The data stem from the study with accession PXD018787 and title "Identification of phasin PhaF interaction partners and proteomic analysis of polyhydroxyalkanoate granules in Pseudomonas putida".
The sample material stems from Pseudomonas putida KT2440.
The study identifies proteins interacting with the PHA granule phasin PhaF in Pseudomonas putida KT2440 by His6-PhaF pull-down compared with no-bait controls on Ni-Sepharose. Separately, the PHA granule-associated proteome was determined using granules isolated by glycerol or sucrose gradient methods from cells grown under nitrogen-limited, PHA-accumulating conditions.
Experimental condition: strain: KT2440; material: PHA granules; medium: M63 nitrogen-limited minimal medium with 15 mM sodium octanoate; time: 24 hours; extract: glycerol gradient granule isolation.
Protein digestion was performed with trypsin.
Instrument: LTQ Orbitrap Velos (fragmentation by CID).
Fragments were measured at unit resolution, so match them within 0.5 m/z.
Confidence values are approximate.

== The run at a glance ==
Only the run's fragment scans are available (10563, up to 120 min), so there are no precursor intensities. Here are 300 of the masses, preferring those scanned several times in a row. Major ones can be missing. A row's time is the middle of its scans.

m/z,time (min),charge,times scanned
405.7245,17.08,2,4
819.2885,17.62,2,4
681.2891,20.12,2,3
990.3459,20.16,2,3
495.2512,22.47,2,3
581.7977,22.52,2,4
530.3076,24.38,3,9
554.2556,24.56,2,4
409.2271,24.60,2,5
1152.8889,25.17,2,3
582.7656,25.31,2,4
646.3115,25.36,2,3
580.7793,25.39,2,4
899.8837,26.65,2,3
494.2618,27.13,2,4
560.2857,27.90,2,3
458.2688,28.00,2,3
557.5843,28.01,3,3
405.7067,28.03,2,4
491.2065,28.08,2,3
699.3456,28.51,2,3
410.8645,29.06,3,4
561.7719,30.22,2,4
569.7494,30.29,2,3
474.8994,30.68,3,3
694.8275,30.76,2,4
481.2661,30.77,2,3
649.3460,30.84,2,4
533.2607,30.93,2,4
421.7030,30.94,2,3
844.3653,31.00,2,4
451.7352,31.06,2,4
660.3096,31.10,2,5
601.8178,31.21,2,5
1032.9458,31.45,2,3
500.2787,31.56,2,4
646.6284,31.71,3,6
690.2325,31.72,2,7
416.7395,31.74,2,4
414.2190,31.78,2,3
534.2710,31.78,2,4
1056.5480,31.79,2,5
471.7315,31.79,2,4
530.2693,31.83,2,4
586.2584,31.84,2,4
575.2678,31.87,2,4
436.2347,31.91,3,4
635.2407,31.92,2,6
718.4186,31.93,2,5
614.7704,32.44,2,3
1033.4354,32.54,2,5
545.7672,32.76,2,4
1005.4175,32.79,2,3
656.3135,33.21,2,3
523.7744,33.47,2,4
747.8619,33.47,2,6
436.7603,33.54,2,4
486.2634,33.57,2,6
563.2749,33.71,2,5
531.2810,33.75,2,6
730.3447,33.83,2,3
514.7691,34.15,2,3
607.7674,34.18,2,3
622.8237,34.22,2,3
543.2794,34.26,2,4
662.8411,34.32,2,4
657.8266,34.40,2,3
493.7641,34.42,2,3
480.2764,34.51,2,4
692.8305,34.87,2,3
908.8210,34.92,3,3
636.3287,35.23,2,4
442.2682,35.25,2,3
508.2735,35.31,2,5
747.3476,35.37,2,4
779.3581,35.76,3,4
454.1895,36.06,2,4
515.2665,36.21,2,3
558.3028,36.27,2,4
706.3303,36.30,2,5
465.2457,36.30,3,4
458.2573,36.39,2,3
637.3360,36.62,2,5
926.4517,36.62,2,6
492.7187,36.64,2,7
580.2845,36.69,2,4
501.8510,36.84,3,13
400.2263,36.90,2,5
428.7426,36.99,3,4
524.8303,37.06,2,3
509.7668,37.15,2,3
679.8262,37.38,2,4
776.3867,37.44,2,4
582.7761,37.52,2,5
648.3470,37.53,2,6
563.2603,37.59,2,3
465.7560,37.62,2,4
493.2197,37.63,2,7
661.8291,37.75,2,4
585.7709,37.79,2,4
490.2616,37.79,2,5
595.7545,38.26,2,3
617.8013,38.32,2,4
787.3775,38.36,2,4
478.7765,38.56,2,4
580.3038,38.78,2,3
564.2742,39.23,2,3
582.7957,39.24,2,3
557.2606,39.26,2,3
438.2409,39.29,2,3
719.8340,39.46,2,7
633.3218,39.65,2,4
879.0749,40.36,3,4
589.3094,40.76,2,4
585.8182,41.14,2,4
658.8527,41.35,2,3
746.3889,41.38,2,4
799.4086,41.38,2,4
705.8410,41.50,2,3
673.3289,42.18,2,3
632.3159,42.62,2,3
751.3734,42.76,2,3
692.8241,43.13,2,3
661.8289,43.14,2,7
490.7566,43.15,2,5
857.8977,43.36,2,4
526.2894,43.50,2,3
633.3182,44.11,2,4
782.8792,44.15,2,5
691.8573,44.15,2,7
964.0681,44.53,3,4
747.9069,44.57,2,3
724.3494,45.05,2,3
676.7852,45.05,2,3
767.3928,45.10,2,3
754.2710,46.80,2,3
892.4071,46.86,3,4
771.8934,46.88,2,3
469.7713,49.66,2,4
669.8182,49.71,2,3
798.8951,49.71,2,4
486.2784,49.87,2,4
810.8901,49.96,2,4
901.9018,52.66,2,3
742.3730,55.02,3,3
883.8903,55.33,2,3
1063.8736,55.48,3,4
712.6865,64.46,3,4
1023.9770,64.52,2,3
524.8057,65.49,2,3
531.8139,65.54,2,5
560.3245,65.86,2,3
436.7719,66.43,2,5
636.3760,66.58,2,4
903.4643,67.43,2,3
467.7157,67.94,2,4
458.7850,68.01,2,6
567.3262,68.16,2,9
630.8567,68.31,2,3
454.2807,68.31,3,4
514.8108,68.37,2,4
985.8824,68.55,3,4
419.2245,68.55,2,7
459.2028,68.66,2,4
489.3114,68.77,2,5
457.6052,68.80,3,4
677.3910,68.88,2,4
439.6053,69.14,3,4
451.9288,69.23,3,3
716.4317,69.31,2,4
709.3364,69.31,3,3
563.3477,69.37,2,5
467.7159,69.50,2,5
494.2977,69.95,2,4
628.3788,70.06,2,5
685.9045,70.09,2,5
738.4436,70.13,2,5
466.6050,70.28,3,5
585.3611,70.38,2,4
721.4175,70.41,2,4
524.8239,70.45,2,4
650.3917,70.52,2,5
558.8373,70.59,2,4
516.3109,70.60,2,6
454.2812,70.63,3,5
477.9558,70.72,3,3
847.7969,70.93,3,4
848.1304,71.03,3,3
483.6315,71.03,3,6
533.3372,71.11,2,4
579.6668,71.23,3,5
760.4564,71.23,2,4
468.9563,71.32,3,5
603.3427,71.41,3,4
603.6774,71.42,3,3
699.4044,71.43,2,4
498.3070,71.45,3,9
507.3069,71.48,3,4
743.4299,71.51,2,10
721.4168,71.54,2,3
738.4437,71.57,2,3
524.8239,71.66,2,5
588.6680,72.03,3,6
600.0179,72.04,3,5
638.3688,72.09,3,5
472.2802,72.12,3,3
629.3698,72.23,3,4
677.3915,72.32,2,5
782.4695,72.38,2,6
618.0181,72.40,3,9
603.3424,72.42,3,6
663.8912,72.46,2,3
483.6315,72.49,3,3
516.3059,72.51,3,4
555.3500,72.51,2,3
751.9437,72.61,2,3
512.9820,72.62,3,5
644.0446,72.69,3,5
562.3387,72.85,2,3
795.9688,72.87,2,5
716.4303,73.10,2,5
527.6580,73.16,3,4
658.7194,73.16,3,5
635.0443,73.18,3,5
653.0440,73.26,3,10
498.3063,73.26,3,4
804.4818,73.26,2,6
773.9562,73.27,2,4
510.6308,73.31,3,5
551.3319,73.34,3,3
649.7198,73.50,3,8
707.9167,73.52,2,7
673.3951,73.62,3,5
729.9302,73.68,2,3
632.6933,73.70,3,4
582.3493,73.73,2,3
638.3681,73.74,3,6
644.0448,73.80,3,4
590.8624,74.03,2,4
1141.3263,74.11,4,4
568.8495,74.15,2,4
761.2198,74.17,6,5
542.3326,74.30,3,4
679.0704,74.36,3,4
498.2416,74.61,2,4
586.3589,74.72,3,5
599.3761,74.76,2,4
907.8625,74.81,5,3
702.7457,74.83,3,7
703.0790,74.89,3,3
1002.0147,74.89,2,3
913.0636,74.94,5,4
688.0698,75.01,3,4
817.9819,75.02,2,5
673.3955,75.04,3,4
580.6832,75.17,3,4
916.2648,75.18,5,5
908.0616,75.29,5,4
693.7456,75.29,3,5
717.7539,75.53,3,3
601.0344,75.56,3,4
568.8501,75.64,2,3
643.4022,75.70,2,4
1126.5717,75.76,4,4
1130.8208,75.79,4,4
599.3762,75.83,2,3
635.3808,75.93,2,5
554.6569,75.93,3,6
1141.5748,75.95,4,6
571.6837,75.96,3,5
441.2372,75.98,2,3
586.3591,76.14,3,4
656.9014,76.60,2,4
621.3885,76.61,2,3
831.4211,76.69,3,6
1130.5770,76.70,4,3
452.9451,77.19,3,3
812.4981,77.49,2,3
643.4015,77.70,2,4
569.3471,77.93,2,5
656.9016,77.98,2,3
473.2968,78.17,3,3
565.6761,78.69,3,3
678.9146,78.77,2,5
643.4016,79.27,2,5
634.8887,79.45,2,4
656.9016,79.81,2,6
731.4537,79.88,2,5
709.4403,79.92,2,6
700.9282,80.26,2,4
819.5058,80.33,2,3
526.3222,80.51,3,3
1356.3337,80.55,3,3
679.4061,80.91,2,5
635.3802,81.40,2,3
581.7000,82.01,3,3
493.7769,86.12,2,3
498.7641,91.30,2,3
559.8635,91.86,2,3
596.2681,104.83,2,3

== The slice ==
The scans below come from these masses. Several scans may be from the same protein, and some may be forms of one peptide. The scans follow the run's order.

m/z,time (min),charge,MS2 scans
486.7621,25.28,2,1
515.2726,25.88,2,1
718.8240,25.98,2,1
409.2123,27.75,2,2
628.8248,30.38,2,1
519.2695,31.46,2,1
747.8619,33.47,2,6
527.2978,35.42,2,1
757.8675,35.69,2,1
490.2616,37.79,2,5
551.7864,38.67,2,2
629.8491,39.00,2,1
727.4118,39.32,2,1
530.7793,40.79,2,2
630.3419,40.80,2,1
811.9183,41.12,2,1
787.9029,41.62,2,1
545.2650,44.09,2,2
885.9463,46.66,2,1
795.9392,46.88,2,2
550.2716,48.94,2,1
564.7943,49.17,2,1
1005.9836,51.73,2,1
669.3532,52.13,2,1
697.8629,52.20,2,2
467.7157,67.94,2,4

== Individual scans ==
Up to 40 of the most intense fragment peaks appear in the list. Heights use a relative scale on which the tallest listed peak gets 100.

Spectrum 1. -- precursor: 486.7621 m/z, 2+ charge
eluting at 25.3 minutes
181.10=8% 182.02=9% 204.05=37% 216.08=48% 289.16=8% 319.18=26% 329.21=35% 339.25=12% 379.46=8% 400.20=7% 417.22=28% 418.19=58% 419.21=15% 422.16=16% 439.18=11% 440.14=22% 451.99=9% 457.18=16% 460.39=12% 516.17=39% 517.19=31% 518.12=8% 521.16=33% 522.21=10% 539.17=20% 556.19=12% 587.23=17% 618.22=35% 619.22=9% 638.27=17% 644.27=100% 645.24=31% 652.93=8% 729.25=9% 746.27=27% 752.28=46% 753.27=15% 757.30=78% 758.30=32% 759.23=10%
Peptide: SQLGAVQNR - very high, 99%
Explained peaks: 289.16 [y2]; 417.22 [y3]; 516.17 [y4]; 587.23 [y5]; 644.27 [y6]; 757.30 [y7]; 379.46 [y7²⁺]; 216.08 [b2]; 329.21 [b3]; 457.18 [b5]; 556.19 [b6]; 400.20 [y3-NH3]; 439.18 [b5-H2O]; 440.14 [b5-NH3]; 539.17 [b6-NH3]; 645.24 [y6 iso1]; 758.30 [y7 iso1]

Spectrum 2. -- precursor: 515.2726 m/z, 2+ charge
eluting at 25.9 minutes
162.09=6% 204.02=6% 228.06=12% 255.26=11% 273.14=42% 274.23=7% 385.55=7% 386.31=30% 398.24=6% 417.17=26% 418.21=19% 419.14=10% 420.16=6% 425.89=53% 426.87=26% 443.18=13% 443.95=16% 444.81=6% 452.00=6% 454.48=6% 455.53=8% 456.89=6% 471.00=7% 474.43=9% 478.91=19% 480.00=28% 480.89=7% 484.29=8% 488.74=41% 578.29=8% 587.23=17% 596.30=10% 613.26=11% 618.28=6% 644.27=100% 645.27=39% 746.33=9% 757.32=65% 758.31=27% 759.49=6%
Against scan 1, the neutral mass is about 57.02 Da heavier. The peaks in common include that scan's y3, y5, y6 and y7. Moved by the same mass: that scan's b2 to 273.14, b3 to 386.31, b6 to 613.26.
Peptide: (cam)-SQLGAVQNR - low, 55%
Explained peaks: 417.17 [y3]; 587.23 [y5]; 644.27 [y6]; 757.32 [y7]; 273.14 [b2]; 386.31 [b3]; 443.18 [b4]; 613.26 [b6]; 596.30 [b6-NH3]; 645.27 [y6 iso1]; 758.31 [y7 iso1]

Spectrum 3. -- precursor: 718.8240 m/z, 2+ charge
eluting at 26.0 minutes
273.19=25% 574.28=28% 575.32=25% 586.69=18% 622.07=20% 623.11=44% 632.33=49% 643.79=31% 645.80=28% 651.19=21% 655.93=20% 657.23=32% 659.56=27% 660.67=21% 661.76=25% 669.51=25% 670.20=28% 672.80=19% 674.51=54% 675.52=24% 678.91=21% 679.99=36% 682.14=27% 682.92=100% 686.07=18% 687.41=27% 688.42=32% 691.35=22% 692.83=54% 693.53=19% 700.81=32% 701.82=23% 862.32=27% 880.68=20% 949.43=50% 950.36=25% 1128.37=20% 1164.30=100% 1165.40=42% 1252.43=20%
Peptide: no reliable match

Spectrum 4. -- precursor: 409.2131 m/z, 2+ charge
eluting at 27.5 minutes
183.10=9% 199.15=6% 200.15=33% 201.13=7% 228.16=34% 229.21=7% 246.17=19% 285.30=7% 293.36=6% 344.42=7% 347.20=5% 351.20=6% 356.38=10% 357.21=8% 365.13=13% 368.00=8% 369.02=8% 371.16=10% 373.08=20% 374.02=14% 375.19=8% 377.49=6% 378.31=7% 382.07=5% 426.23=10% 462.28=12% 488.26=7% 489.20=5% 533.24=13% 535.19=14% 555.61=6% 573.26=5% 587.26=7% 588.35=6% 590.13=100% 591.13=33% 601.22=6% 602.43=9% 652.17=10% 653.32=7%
Peptide: NLGASPMK - very high, 98%
Explained peaks: 375.19 [y3]; 462.28 [y4]; 533.24 [y5]; 590.13 [y6]; 228.16 [b2]; 285.30 [b3]; 573.26 [y6-NH3]; 426.23 [b5-NH3]; 200.15 [a2]; 591.13 [y6 iso1]

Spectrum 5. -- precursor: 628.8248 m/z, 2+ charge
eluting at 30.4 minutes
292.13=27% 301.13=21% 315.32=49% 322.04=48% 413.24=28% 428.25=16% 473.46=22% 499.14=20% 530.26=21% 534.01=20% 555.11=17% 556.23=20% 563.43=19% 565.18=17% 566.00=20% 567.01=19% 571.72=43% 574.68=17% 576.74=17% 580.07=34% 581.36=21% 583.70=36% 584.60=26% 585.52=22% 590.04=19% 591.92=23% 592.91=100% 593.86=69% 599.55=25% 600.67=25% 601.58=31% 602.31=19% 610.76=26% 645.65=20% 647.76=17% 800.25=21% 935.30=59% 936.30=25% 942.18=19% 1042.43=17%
Peptide: LTNQEDQLPAK - high, 90%
Explained peaks: 315.32 [y3]; 428.25 [y4]; 556.23 [y5]; 800.25 [y7]; 1042.43 [y9]; 942.18 [b8]; 301.13 [a3]

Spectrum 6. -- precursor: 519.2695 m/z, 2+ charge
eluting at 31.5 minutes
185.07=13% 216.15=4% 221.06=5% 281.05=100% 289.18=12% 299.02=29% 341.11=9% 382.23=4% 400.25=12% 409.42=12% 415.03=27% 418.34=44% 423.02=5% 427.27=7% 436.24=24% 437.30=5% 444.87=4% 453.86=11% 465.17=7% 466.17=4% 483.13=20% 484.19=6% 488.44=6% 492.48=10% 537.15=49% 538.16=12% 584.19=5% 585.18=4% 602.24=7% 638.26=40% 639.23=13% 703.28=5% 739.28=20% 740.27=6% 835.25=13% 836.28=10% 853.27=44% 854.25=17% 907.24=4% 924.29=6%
Peptide: IANTTTFGGR - very high, 99%
Explained peaks: 289.18 [y3]; 436.24 [y4]; 537.15 [y5]; 638.26 [y6]; 739.28 [y7]; 853.27 [y8]; 427.27 [y8²⁺]; 924.29 [y9]; 185.07 [b2]; 299.02 [b3]; 400.25 [b4]; 602.24 [b6]; 907.24 [y9-NH3]; 453.86 [y9-H2O²⁺]; 281.05 [b3-H2O]; 382.23 [b4-H2O]; 483.13 [b5-H2O]; 584.19 [b6-H2O]; 418.34 [y4-H2O or y8-H2O²⁺]; 835.25 [y8-H2O or a9]; 437.30 [y4 iso1]; 538.16 [y5 iso1]; 639.23 [y6 iso1]; 740.27 [y7 iso1]; 854.25 [y8 iso1]

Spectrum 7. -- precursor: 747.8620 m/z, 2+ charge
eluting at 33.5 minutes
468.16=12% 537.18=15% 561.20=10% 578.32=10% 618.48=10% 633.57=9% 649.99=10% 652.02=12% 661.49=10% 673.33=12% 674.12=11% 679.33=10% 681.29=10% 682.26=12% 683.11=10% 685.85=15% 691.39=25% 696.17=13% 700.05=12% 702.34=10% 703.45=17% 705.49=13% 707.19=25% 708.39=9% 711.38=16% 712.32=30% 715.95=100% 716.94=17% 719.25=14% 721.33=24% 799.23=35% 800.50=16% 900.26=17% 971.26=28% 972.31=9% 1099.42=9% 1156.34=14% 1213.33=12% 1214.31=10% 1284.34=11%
Peptide: LPAGGQATPM(ox)SYTGK - very high, 99%
Explained peaks: 468.16 [y4]; 799.23 [y7]; 900.26 [y8]; 971.26 [y9]; 1099.42 [y10]; 1156.34 [y11]; 1213.33 [y12]; 1284.34 [y13]; 691.39 [y14²⁺]; 696.17 [b8]; 972.31 [y9 iso1]; 1214.31 [y12 iso1]

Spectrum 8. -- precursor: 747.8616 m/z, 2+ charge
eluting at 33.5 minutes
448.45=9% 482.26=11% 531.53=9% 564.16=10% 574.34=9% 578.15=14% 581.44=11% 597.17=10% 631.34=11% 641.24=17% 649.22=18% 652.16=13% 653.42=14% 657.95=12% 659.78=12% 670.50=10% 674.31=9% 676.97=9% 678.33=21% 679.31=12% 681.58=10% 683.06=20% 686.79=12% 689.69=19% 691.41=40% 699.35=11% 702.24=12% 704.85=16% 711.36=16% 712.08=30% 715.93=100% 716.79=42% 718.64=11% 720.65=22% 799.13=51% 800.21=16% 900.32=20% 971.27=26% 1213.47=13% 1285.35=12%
Same precursor as scan 7 and at about the same time. Recurring here: that scan's y7, y8, y9, y12 and y14²⁺.
Peptide: LPAGGQATPM(ox)SYTGK - high, 90%
Explained peaks: 702.24 [y6]; 799.13 [y7]; 900.32 [y8]; 971.27 [y9]; 1213.47 [y12]; 691.41 [y14²⁺]; 578.15 [b7-NH3]; 678.33 [b8-H2O]; 800.21 [y7 iso1]

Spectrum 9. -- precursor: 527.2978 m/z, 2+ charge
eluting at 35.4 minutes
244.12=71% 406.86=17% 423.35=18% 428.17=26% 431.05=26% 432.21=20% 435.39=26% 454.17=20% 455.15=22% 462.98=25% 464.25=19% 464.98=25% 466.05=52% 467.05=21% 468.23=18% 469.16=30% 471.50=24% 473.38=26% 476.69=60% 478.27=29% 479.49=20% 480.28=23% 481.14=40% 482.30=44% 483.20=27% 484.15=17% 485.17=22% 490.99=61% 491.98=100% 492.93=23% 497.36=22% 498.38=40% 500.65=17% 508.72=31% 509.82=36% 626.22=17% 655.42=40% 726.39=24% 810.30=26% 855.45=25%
Peptide: TPEAVQAIPK - very high, 99%
Explained peaks: 244.12 [y2]; 655.42 [y6]; 726.39 [y7]; 855.45 [y8]; 476.69 [y9²⁺]; 626.22 [b6]; 810.30 [b8]; 480.28 [b5-H2O]; 428.17 [y4 or y8²⁺]

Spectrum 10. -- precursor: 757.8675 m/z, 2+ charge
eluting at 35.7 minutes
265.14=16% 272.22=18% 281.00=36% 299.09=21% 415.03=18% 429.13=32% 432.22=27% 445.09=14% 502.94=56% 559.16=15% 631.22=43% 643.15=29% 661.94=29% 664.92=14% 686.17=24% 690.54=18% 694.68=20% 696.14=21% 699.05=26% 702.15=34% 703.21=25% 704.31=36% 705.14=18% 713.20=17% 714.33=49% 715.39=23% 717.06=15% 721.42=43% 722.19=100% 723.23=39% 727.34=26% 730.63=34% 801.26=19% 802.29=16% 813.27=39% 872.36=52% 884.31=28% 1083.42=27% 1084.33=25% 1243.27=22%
Peptide: (cam)-ITDAGQAVAQAC(cam)PR - low, 55% or ITD(cam)AGQAVAQAC(cam)PR - very low, 15%
Explained peaks (best match): 432.22 [y3]; 502.94 [y4]; 631.22 [y5]; 702.15 [y6]; 801.26 [y7]; 872.36 [y8]; 643.15 [b6]; 714.33 [b7]; 813.27 [b8]; 884.31 [b9]; 1083.42 [b11]; 415.03 [y3-NH3]; 696.14 [b7-H2O]; 686.17 [a7]; 272.22 [y2 or b2]; 1243.27 [y12 or b12]; 715.39 [b7 iso1]

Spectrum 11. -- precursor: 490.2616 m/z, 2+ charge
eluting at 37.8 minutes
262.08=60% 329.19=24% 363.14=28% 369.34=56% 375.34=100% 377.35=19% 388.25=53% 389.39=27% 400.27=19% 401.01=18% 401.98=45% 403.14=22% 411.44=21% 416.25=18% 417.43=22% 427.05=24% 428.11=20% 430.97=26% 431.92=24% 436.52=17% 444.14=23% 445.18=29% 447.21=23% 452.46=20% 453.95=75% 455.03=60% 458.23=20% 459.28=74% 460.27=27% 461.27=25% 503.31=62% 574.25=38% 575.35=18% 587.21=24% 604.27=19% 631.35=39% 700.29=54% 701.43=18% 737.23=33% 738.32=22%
Peptide: EIYAQLSR - very high, 99%
Explained peaks: 262.08 [y2]; 375.34 [y3]; 503.31 [y4]; 574.25 [y5]; 737.23 [y6]; 369.34 [y6²⁺]; 388.25 [b3-H2O]; 587.21 [b5-H2O]; 700.29 [b6-H2O]; 575.35 [y5 iso1]; 701.43 [b6-H2O iso1]

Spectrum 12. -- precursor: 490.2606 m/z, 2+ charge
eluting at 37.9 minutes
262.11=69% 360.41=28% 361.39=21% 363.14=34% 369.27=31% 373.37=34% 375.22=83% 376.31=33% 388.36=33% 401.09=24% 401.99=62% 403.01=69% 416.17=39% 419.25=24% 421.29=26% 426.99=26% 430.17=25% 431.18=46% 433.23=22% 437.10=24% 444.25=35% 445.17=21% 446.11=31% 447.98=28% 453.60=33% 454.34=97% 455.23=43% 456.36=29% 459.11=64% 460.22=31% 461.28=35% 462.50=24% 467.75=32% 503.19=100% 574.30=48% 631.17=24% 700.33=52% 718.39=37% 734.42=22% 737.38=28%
Same precursor as scan 11 and at about the same time. Shared peaks include scan 11's y2, y3, y4, y5, y6 and y6²⁺.
Peptide: EIYAQLSR - very high, 99%
Explained peaks: 262.11 [y2]; 375.22 [y3]; 503.19 [y4]; 574.30 [y5]; 737.38 [y6]; 369.27 [y6²⁺]; 718.39 [b6]; 700.33 [b6-H2O]

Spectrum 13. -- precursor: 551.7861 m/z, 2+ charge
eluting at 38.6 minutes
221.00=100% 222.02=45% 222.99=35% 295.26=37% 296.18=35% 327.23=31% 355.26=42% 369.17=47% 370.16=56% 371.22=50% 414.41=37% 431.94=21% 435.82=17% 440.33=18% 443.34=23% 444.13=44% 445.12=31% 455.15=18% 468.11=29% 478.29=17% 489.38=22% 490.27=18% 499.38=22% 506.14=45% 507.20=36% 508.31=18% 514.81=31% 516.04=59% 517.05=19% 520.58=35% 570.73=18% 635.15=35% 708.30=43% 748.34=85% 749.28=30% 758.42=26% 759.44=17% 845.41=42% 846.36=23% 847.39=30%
Peptide: AALVLESEDR - very high, 99%
Explained peaks: 506.14 [y4]; 635.15 [y5]; 748.34 [y6]; 847.39 [y7]; 355.26 [b4]; 468.11 [b5]; 749.28 [y6 iso1]

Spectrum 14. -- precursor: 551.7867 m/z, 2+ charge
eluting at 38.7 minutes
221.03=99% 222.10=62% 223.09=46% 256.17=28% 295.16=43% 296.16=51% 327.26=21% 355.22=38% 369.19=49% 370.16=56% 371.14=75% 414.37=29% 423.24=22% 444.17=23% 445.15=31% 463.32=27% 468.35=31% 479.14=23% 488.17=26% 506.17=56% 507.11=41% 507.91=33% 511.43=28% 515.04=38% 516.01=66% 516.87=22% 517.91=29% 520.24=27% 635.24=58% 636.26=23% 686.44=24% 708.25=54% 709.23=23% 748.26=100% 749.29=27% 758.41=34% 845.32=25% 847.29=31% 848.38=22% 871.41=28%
Same precursor as scan 13 and at about the same time. Shared peaks include scan 13's b4, b5, y4, y5, y6 and y7.
Peptide: AALVLESEDR - very high, 99%
Explained peaks: 506.17 [y4]; 635.24 [y5]; 748.26 [y6]; 847.29 [y7]; 256.17 [b3]; 355.22 [b4]; 468.35 [b5]; 488.17 [y4-H2O]; 327.26 [a4]; 636.26 [y5 iso1]; 749.29 [y6 iso1]; 848.38 [y7 iso1]

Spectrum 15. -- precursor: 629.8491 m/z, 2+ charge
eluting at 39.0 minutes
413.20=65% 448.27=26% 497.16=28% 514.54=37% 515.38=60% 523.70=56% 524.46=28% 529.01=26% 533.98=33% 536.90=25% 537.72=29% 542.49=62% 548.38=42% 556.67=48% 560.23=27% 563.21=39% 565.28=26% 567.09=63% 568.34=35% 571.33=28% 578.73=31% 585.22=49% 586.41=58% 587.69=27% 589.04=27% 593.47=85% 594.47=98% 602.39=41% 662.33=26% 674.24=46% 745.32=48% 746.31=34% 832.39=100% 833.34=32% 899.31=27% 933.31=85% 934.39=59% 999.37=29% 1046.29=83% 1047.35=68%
Peptide: LVLTSANGQDIK - very high, 99%
Explained peaks: 560.23 [y5]; 674.24 [y6]; 745.32 [y7]; 832.39 [y8]; 933.31 [y9]; 1046.29 [y10]; 523.70 [y10²⁺]; 585.22 [b6]; 999.37 [b10]; 833.34 [y8 iso1]; 934.39 [y9 iso1]; 1047.35 [y10 iso1]

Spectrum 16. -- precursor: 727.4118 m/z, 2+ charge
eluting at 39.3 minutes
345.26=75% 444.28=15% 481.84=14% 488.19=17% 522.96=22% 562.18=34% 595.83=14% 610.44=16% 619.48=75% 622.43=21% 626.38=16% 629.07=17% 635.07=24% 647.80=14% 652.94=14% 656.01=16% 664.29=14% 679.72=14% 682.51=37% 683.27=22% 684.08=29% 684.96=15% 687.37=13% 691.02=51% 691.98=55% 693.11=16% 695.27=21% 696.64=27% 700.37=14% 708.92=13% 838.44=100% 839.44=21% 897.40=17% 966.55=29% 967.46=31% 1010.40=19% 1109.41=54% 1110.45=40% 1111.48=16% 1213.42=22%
Peptide: TDDGVKPAIIVPTK - very high, 99%
Explained peaks: 345.26 [y3]; 444.28 [y4]; 838.44 [y8]; 966.55 [y9]; 562.18 [y11²⁺]; 619.48 [y12²⁺]; 488.19 [b5]; 897.40 [b9]; 1010.40 [b10]; 1109.41 [b11]; 695.27 [b7-H2O]; 839.44 [y8 iso1]; 1110.45 [b11 iso1]

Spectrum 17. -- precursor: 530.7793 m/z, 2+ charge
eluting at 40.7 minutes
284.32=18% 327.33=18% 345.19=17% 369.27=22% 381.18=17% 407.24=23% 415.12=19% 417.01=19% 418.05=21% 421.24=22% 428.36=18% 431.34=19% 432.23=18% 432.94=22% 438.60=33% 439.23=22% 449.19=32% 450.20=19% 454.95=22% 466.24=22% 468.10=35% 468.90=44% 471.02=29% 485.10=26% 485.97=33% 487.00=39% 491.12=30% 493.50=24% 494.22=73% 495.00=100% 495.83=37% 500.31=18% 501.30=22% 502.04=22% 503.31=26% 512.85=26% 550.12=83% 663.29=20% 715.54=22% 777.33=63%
Peptide: ALVNLTC(cam)GGR - very high, 99%
Explained peaks: 449.19 [y4]; 550.12 [y5]; 663.29 [y6]; 777.33 [y7]; 438.60 [y8²⁺]; 284.32 [b3]; 381.18 [b4-NH3]

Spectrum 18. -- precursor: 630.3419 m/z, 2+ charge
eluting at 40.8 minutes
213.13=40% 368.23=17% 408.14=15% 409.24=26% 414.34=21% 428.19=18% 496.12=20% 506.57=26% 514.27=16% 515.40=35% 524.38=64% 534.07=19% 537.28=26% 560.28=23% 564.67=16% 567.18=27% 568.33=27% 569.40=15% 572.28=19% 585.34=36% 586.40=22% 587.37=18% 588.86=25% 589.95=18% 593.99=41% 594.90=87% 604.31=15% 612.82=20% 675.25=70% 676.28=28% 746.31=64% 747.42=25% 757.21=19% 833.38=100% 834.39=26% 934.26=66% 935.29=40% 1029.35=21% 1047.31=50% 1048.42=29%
Peptide: LVLTSAN(deam)GQDIK - very high, 98%
Explained peaks: 560.28 [y5]; 675.25 [y6]; 746.31 [y7]; 833.38 [y8]; 934.26 [y9]; 1047.31 [y10]; 524.38 [y10²⁺]; 213.13 [b2]; 514.27 [b5]; 585.34 [b6]; 409.24 [b4-H2O]; 676.28 [y6 iso1]; 747.42 [y7 iso1]; 834.39 [y8 iso1]; 935.29 [y9 iso1]; 1048.42 [y10 iso1]

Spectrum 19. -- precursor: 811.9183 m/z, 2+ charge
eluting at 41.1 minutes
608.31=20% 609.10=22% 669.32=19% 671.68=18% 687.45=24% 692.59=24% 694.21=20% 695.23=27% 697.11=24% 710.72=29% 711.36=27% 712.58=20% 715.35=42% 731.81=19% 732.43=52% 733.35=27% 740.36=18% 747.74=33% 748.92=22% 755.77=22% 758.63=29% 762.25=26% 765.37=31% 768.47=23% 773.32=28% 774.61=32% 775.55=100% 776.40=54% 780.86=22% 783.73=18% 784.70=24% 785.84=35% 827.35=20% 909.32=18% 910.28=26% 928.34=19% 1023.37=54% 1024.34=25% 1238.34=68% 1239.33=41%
Peptide: ALTVNTNITSM(ox)SVQK - very high, 99%
Explained peaks: 608.31 [y5]; 695.23 [y6]; 909.32 [y8]; 1023.37 [y9]; 1238.34 [y11]; 669.32 [y12²⁺]; 827.35 [b8]; 928.34 [b9]; 910.28 [b9-H2O]; 1024.34 [y9 iso1]; 1239.33 [y11 iso1]

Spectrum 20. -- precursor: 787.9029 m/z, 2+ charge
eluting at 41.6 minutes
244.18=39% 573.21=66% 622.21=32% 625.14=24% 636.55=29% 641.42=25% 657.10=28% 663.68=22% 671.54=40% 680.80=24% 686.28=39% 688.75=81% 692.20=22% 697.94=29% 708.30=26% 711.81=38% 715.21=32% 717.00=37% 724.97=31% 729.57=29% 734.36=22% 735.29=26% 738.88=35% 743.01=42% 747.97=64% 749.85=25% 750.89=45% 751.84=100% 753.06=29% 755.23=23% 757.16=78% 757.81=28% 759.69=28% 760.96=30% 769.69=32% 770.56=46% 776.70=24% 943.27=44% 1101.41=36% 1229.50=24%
Peptide: VVM(ox)QGTGEALLTDPK - very high, 99%
Explained peaks: 244.18 [y2]; 573.21 [y5]; 686.28 [y6]; 757.16 [y7]; 943.27 [y9]; 1101.41 [y11]; 1229.50 [y12]; 688.75 [y13²⁺]

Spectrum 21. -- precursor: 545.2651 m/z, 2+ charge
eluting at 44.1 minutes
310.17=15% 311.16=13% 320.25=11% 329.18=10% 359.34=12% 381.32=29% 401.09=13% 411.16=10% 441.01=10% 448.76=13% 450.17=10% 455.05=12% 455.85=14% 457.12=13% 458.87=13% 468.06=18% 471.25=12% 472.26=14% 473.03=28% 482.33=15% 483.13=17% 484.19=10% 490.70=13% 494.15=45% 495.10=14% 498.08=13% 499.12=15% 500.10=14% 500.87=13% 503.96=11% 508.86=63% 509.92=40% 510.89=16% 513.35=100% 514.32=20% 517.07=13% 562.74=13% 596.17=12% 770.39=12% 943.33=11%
Peptide: M(ox)GDYIIAYK - very high, 99%
Explained peaks: 310.17 [y2]; 381.32 [y3]; 494.15 [y4]; 770.39 [y6]; 320.25 [b3]; 483.13 [b4]; 596.17 [b5]; 943.33 [b8]; 495.10 [y4 iso1]

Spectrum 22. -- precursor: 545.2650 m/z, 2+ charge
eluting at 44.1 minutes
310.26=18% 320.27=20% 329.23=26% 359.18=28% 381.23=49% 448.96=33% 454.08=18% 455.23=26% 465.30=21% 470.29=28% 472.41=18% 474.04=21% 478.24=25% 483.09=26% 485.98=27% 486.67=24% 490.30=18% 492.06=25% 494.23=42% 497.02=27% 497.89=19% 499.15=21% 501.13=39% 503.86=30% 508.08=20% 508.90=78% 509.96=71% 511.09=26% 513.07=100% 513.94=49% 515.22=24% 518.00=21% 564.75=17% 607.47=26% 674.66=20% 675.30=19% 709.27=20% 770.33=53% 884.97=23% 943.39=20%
The same precursor as scan 21 and at about the same time. The peaks in common include that scan's b3, b4, b8, y2, y3, y4 and y6.
Peptide: M(ox)GDYIIAYK - very high, 99%
Explained peaks: 310.26 [y2]; 381.23 [y3]; 494.23 [y4]; 607.47 [y5]; 770.33 [y6]; 320.27 [b3]; 483.09 [b4]; 709.27 [b6]; 943.39 [b8]

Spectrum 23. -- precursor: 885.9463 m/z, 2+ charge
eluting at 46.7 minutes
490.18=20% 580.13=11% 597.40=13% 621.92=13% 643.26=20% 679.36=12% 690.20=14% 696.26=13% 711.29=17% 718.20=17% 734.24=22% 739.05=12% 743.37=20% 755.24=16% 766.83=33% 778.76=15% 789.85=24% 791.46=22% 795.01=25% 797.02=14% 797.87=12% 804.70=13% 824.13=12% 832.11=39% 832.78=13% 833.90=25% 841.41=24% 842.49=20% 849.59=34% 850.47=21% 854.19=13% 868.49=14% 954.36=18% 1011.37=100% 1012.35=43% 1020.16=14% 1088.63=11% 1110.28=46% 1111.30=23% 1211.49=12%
Peptide: TGQQM(ox)VVGYTTVETLK - high, 90%
Explained peaks: 490.18 [y4]; 690.20 [y6]; 791.46 [y7]; 954.36 [y8]; 1011.37 [y9]; 1110.28 [y10]; 643.26 [b6-H2O]; 1012.35 [y9 iso1]; 1111.30 [y10 iso1]

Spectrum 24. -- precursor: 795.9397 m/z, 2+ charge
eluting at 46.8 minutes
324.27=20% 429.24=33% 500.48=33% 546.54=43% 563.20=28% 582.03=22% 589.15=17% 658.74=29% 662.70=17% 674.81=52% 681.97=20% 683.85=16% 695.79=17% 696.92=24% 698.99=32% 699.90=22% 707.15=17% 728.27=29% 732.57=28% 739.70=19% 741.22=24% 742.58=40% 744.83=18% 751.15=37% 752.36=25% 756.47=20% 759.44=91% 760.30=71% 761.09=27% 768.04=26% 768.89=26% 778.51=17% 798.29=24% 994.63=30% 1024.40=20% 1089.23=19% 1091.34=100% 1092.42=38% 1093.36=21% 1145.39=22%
Peptide: EIIGSPPVANIAPGQK - high, 90%
Explained peaks: 429.24 [y4]; 798.29 [y8]; 994.63 [y10]; 546.54 [y11²⁺]; 674.81 [y14²⁺]; 500.48 [y5 or b5]; 1091.34 [y11 or b11]

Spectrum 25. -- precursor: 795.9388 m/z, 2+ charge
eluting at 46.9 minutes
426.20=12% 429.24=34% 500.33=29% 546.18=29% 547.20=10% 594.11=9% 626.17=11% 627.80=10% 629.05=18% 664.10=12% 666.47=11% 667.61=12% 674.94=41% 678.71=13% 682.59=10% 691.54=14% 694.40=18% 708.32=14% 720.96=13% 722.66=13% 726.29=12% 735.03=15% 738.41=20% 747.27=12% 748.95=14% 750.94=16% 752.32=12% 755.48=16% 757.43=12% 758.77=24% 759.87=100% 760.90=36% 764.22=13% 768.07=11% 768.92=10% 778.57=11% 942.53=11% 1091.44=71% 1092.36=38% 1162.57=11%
Peptide: EIIGSPPVANIAPGQK - high, 90%
Explained peaks: 429.24 [y4]; 674.94 [y14²⁺]; 694.40 [b7]; 1162.57 [b12]; 500.33 [y5 or b5]; 1091.44 [y11 or b11]

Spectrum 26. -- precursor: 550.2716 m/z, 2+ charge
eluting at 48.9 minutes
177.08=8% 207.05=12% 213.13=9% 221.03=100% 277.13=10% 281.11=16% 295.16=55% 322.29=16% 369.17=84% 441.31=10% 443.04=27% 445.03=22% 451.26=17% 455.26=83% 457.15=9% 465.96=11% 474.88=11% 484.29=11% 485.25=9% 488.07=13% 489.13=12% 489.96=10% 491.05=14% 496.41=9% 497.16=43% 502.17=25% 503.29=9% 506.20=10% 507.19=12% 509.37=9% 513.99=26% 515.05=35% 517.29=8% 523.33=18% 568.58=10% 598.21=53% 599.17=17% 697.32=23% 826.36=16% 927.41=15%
Peptide: ATTEVFEFR - very high, 99%
Explained peaks: 322.29 [y2]; 451.26 [y3]; 598.21 [y4]; 697.32 [y5]; 826.36 [y6]; 927.41 [y7]; 515.05 [y8²⁺]; 502.17 [b5]; 455.26 [y7-H2O²⁺]; 484.29 [b5-H2O]; 503.29 [b5 iso1]; 599.17 [y4 iso1]

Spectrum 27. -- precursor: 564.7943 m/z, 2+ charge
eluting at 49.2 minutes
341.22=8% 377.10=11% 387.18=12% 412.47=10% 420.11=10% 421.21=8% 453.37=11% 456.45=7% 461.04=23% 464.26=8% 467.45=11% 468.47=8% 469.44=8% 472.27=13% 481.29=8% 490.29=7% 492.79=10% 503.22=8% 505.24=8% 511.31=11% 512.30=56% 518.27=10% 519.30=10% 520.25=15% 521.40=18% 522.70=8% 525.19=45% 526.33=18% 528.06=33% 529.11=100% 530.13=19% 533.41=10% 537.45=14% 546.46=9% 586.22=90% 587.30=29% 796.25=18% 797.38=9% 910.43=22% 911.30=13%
Peptide: none found

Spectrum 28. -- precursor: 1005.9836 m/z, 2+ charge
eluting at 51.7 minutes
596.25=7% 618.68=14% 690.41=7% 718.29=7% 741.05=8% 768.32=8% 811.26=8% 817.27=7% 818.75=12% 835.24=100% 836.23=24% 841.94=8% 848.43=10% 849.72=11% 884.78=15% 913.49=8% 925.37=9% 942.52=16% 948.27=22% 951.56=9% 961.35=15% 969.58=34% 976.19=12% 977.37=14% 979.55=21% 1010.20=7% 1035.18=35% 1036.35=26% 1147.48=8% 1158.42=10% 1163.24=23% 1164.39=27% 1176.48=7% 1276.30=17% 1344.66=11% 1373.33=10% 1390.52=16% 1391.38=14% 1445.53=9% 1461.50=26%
Peptide: FDSTVANLQSISENSTAAR - high, 90%
Explained peaks: 835.24 [y8]; 948.27 [y9]; 1035.18 [y10]; 1163.24 [y11]; 1276.30 [y12]; 1390.52 [y13]; 1461.50 [y14]; 848.43 [b8]; 976.19 [b9]; 1176.48 [b11]; 817.27 [y8-H2O]; 718.29 [b7-NH3]; 1158.42 [b11-H2O]; 836.23 [y8 iso1]; 1036.35 [y10 iso1]; 1391.38 [y13 iso1]

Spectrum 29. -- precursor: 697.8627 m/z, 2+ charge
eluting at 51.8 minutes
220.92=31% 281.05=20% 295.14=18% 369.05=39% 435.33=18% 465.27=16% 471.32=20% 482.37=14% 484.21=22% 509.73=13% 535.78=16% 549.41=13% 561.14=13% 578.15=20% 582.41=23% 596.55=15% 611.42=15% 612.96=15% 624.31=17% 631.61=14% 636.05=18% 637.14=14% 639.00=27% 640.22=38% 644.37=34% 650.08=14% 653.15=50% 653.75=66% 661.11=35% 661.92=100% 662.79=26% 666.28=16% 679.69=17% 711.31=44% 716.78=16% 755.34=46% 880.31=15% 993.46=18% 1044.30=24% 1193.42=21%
Peptide: (cam)-SPALDVAPANAQLA - very low, 30% or SPALD(cam)VAPANAQLA - very low, 10%
Explained peaks (best match): 755.34 [y8]; 640.22 [b6]; 711.31 [b7]; 993.46 [b10]; 295.14 [b3-H2O]

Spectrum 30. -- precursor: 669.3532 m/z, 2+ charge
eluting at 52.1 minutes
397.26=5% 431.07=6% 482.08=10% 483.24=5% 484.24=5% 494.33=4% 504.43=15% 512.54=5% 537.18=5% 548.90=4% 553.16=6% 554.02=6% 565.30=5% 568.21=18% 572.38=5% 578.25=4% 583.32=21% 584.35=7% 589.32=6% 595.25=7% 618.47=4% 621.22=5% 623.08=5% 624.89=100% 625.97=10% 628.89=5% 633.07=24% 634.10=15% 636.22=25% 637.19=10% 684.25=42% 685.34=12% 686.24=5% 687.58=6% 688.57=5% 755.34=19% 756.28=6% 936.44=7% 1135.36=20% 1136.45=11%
Peptide: SPALDVAPANAQLA - high, 90%
Explained peaks: 684.25 [y7]; 755.34 [y8]; 484.24 [b5]; 583.32 [b6]; 936.44 [b10]; 1135.36 [b12]; 565.30 [b6-H2O]; 636.22 [b7-H2O]; 584.35 [b6 iso1]; 637.19 [b7-H2O iso1]; 685.34 [y7 iso1]; 756.28 [y8 iso1]; 1136.45 [b12 iso1]

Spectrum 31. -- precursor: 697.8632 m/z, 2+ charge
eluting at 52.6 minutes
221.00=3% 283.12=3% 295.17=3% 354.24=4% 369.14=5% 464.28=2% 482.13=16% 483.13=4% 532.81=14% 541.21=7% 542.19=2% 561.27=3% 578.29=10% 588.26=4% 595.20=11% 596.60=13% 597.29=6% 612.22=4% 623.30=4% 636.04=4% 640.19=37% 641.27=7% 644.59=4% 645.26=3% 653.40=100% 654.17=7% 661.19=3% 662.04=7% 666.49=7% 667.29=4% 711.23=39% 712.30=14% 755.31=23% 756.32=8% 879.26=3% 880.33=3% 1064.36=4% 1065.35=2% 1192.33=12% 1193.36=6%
Peptide: SPALD(cam)VAPANAQLA - very low, 20% or (cam)-SPALDVAPANAQLA - very low, 15%
Explained peaks (best match): 755.31 [y8]; 369.14 [b4]; 541.21 [b5]; 640.19 [b6]; 711.23 [b7]; 879.26 [b9]; 1064.36 [b11]; 1192.33 [b12]; 612.22 [a6]; 542.19 [b5 iso1]; 641.27 [b6 iso1]; 712.30 [b7 iso1]; 756.32 [y8 iso1]; 1065.35 [b11 iso1]; 1193.36 [b12 iso1]

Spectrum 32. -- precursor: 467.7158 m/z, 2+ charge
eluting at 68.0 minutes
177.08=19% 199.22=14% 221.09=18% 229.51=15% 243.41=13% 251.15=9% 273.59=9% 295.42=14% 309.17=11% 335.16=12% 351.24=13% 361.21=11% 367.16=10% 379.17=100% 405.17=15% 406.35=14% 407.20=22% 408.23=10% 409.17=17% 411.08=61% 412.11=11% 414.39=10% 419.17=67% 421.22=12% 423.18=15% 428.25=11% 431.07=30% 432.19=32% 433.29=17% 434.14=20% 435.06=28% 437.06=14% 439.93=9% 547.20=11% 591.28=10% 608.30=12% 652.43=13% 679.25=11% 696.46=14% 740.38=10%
Peptide: no peptide assigned

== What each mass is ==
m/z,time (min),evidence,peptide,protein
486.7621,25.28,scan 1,SQLGAVQNR,fliC
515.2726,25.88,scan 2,(cam)-SQLGAVQNR (uncertain),"fliC, if the peptide is right"
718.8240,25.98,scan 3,unknown,-
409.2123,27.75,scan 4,NLGASPMK,secD
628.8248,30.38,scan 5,LTNQEDQLPAK,secD
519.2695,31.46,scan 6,IANTTTFGGR,fliC
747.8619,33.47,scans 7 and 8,LPAGGQATPM(ox)SYTGK,gcd
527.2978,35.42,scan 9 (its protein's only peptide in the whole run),TPEAVQAIPK,ftsI (rests on one peptide)
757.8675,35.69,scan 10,(cam)-ITDAGQAVAQAC(cam)PR (uncertain),"gcd, if the peptide is right"
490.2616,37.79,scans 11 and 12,EIYAQLSR,cmaX
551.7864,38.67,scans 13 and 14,AALVLESEDR,cmaX
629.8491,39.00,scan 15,LVLTSANGQDIK,fliC
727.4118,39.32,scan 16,TDDGVKPAIIVPTK,gcd
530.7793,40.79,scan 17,ALVNLTC(cam)GGR,secD
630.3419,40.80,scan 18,LVLTSAN(deam)GQDIK,fliC
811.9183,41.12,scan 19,ALTVNTNITSM(ox)SVQK,fliC
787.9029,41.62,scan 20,VVM(ox)QGTGEALLTDPK,livF-I
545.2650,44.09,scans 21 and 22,M(ox)GDYIIAYK,gcd
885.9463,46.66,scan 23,TGQQM(ox)VVGYTTVETLK,DUF2333 family protein (Q88QD0)
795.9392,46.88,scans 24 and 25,EIIGSPPVANIAPGQK,Chaperone protein (Q88KC9)
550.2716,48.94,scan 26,ATTEVFEFR,secD
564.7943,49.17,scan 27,unknown,-
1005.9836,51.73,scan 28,FDSTVANLQSISENSTAAR,fliC
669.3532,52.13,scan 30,SPALDVAPANAQLA,ccoN-I
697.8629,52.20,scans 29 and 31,(cam)-SPALDVAPANAQLA (only a guess),"ccoN-I, if the peptide is right"
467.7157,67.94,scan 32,unknown,-

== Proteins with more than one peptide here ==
- Scans 1, 6, 15, 18, 19 and 28: 5 peptides of Flagellin (fliC, Q88ES5). These scans cover residues 2-16, 126-135, 460-471 and 616-643 of its 687 residues. Scan 2 may belong here too.
- Scans 4, 5, 17 and 26: 4 peptides of Protein translocase subunit SecD (secD, Q88PL5). These scans cover residues 80-90, 117-124, 296-304 and 604-613 of its 620 residues.
- Scans 7, 8, 16, 21 and 22: 3 peptides of Quinoprotein glucose dehydrogenase (gcd, Q88MX4). These scans cover residues 499-512, 758-772 and 792-800 of its 803 residues. Scan 10 may belong here too.
- Scans 11, 12, 13 and 14: 2 peptides of CmaX protein (cmaX, Q88L50). These scans cover residues 211-218 and 253-262 of its 332 residues.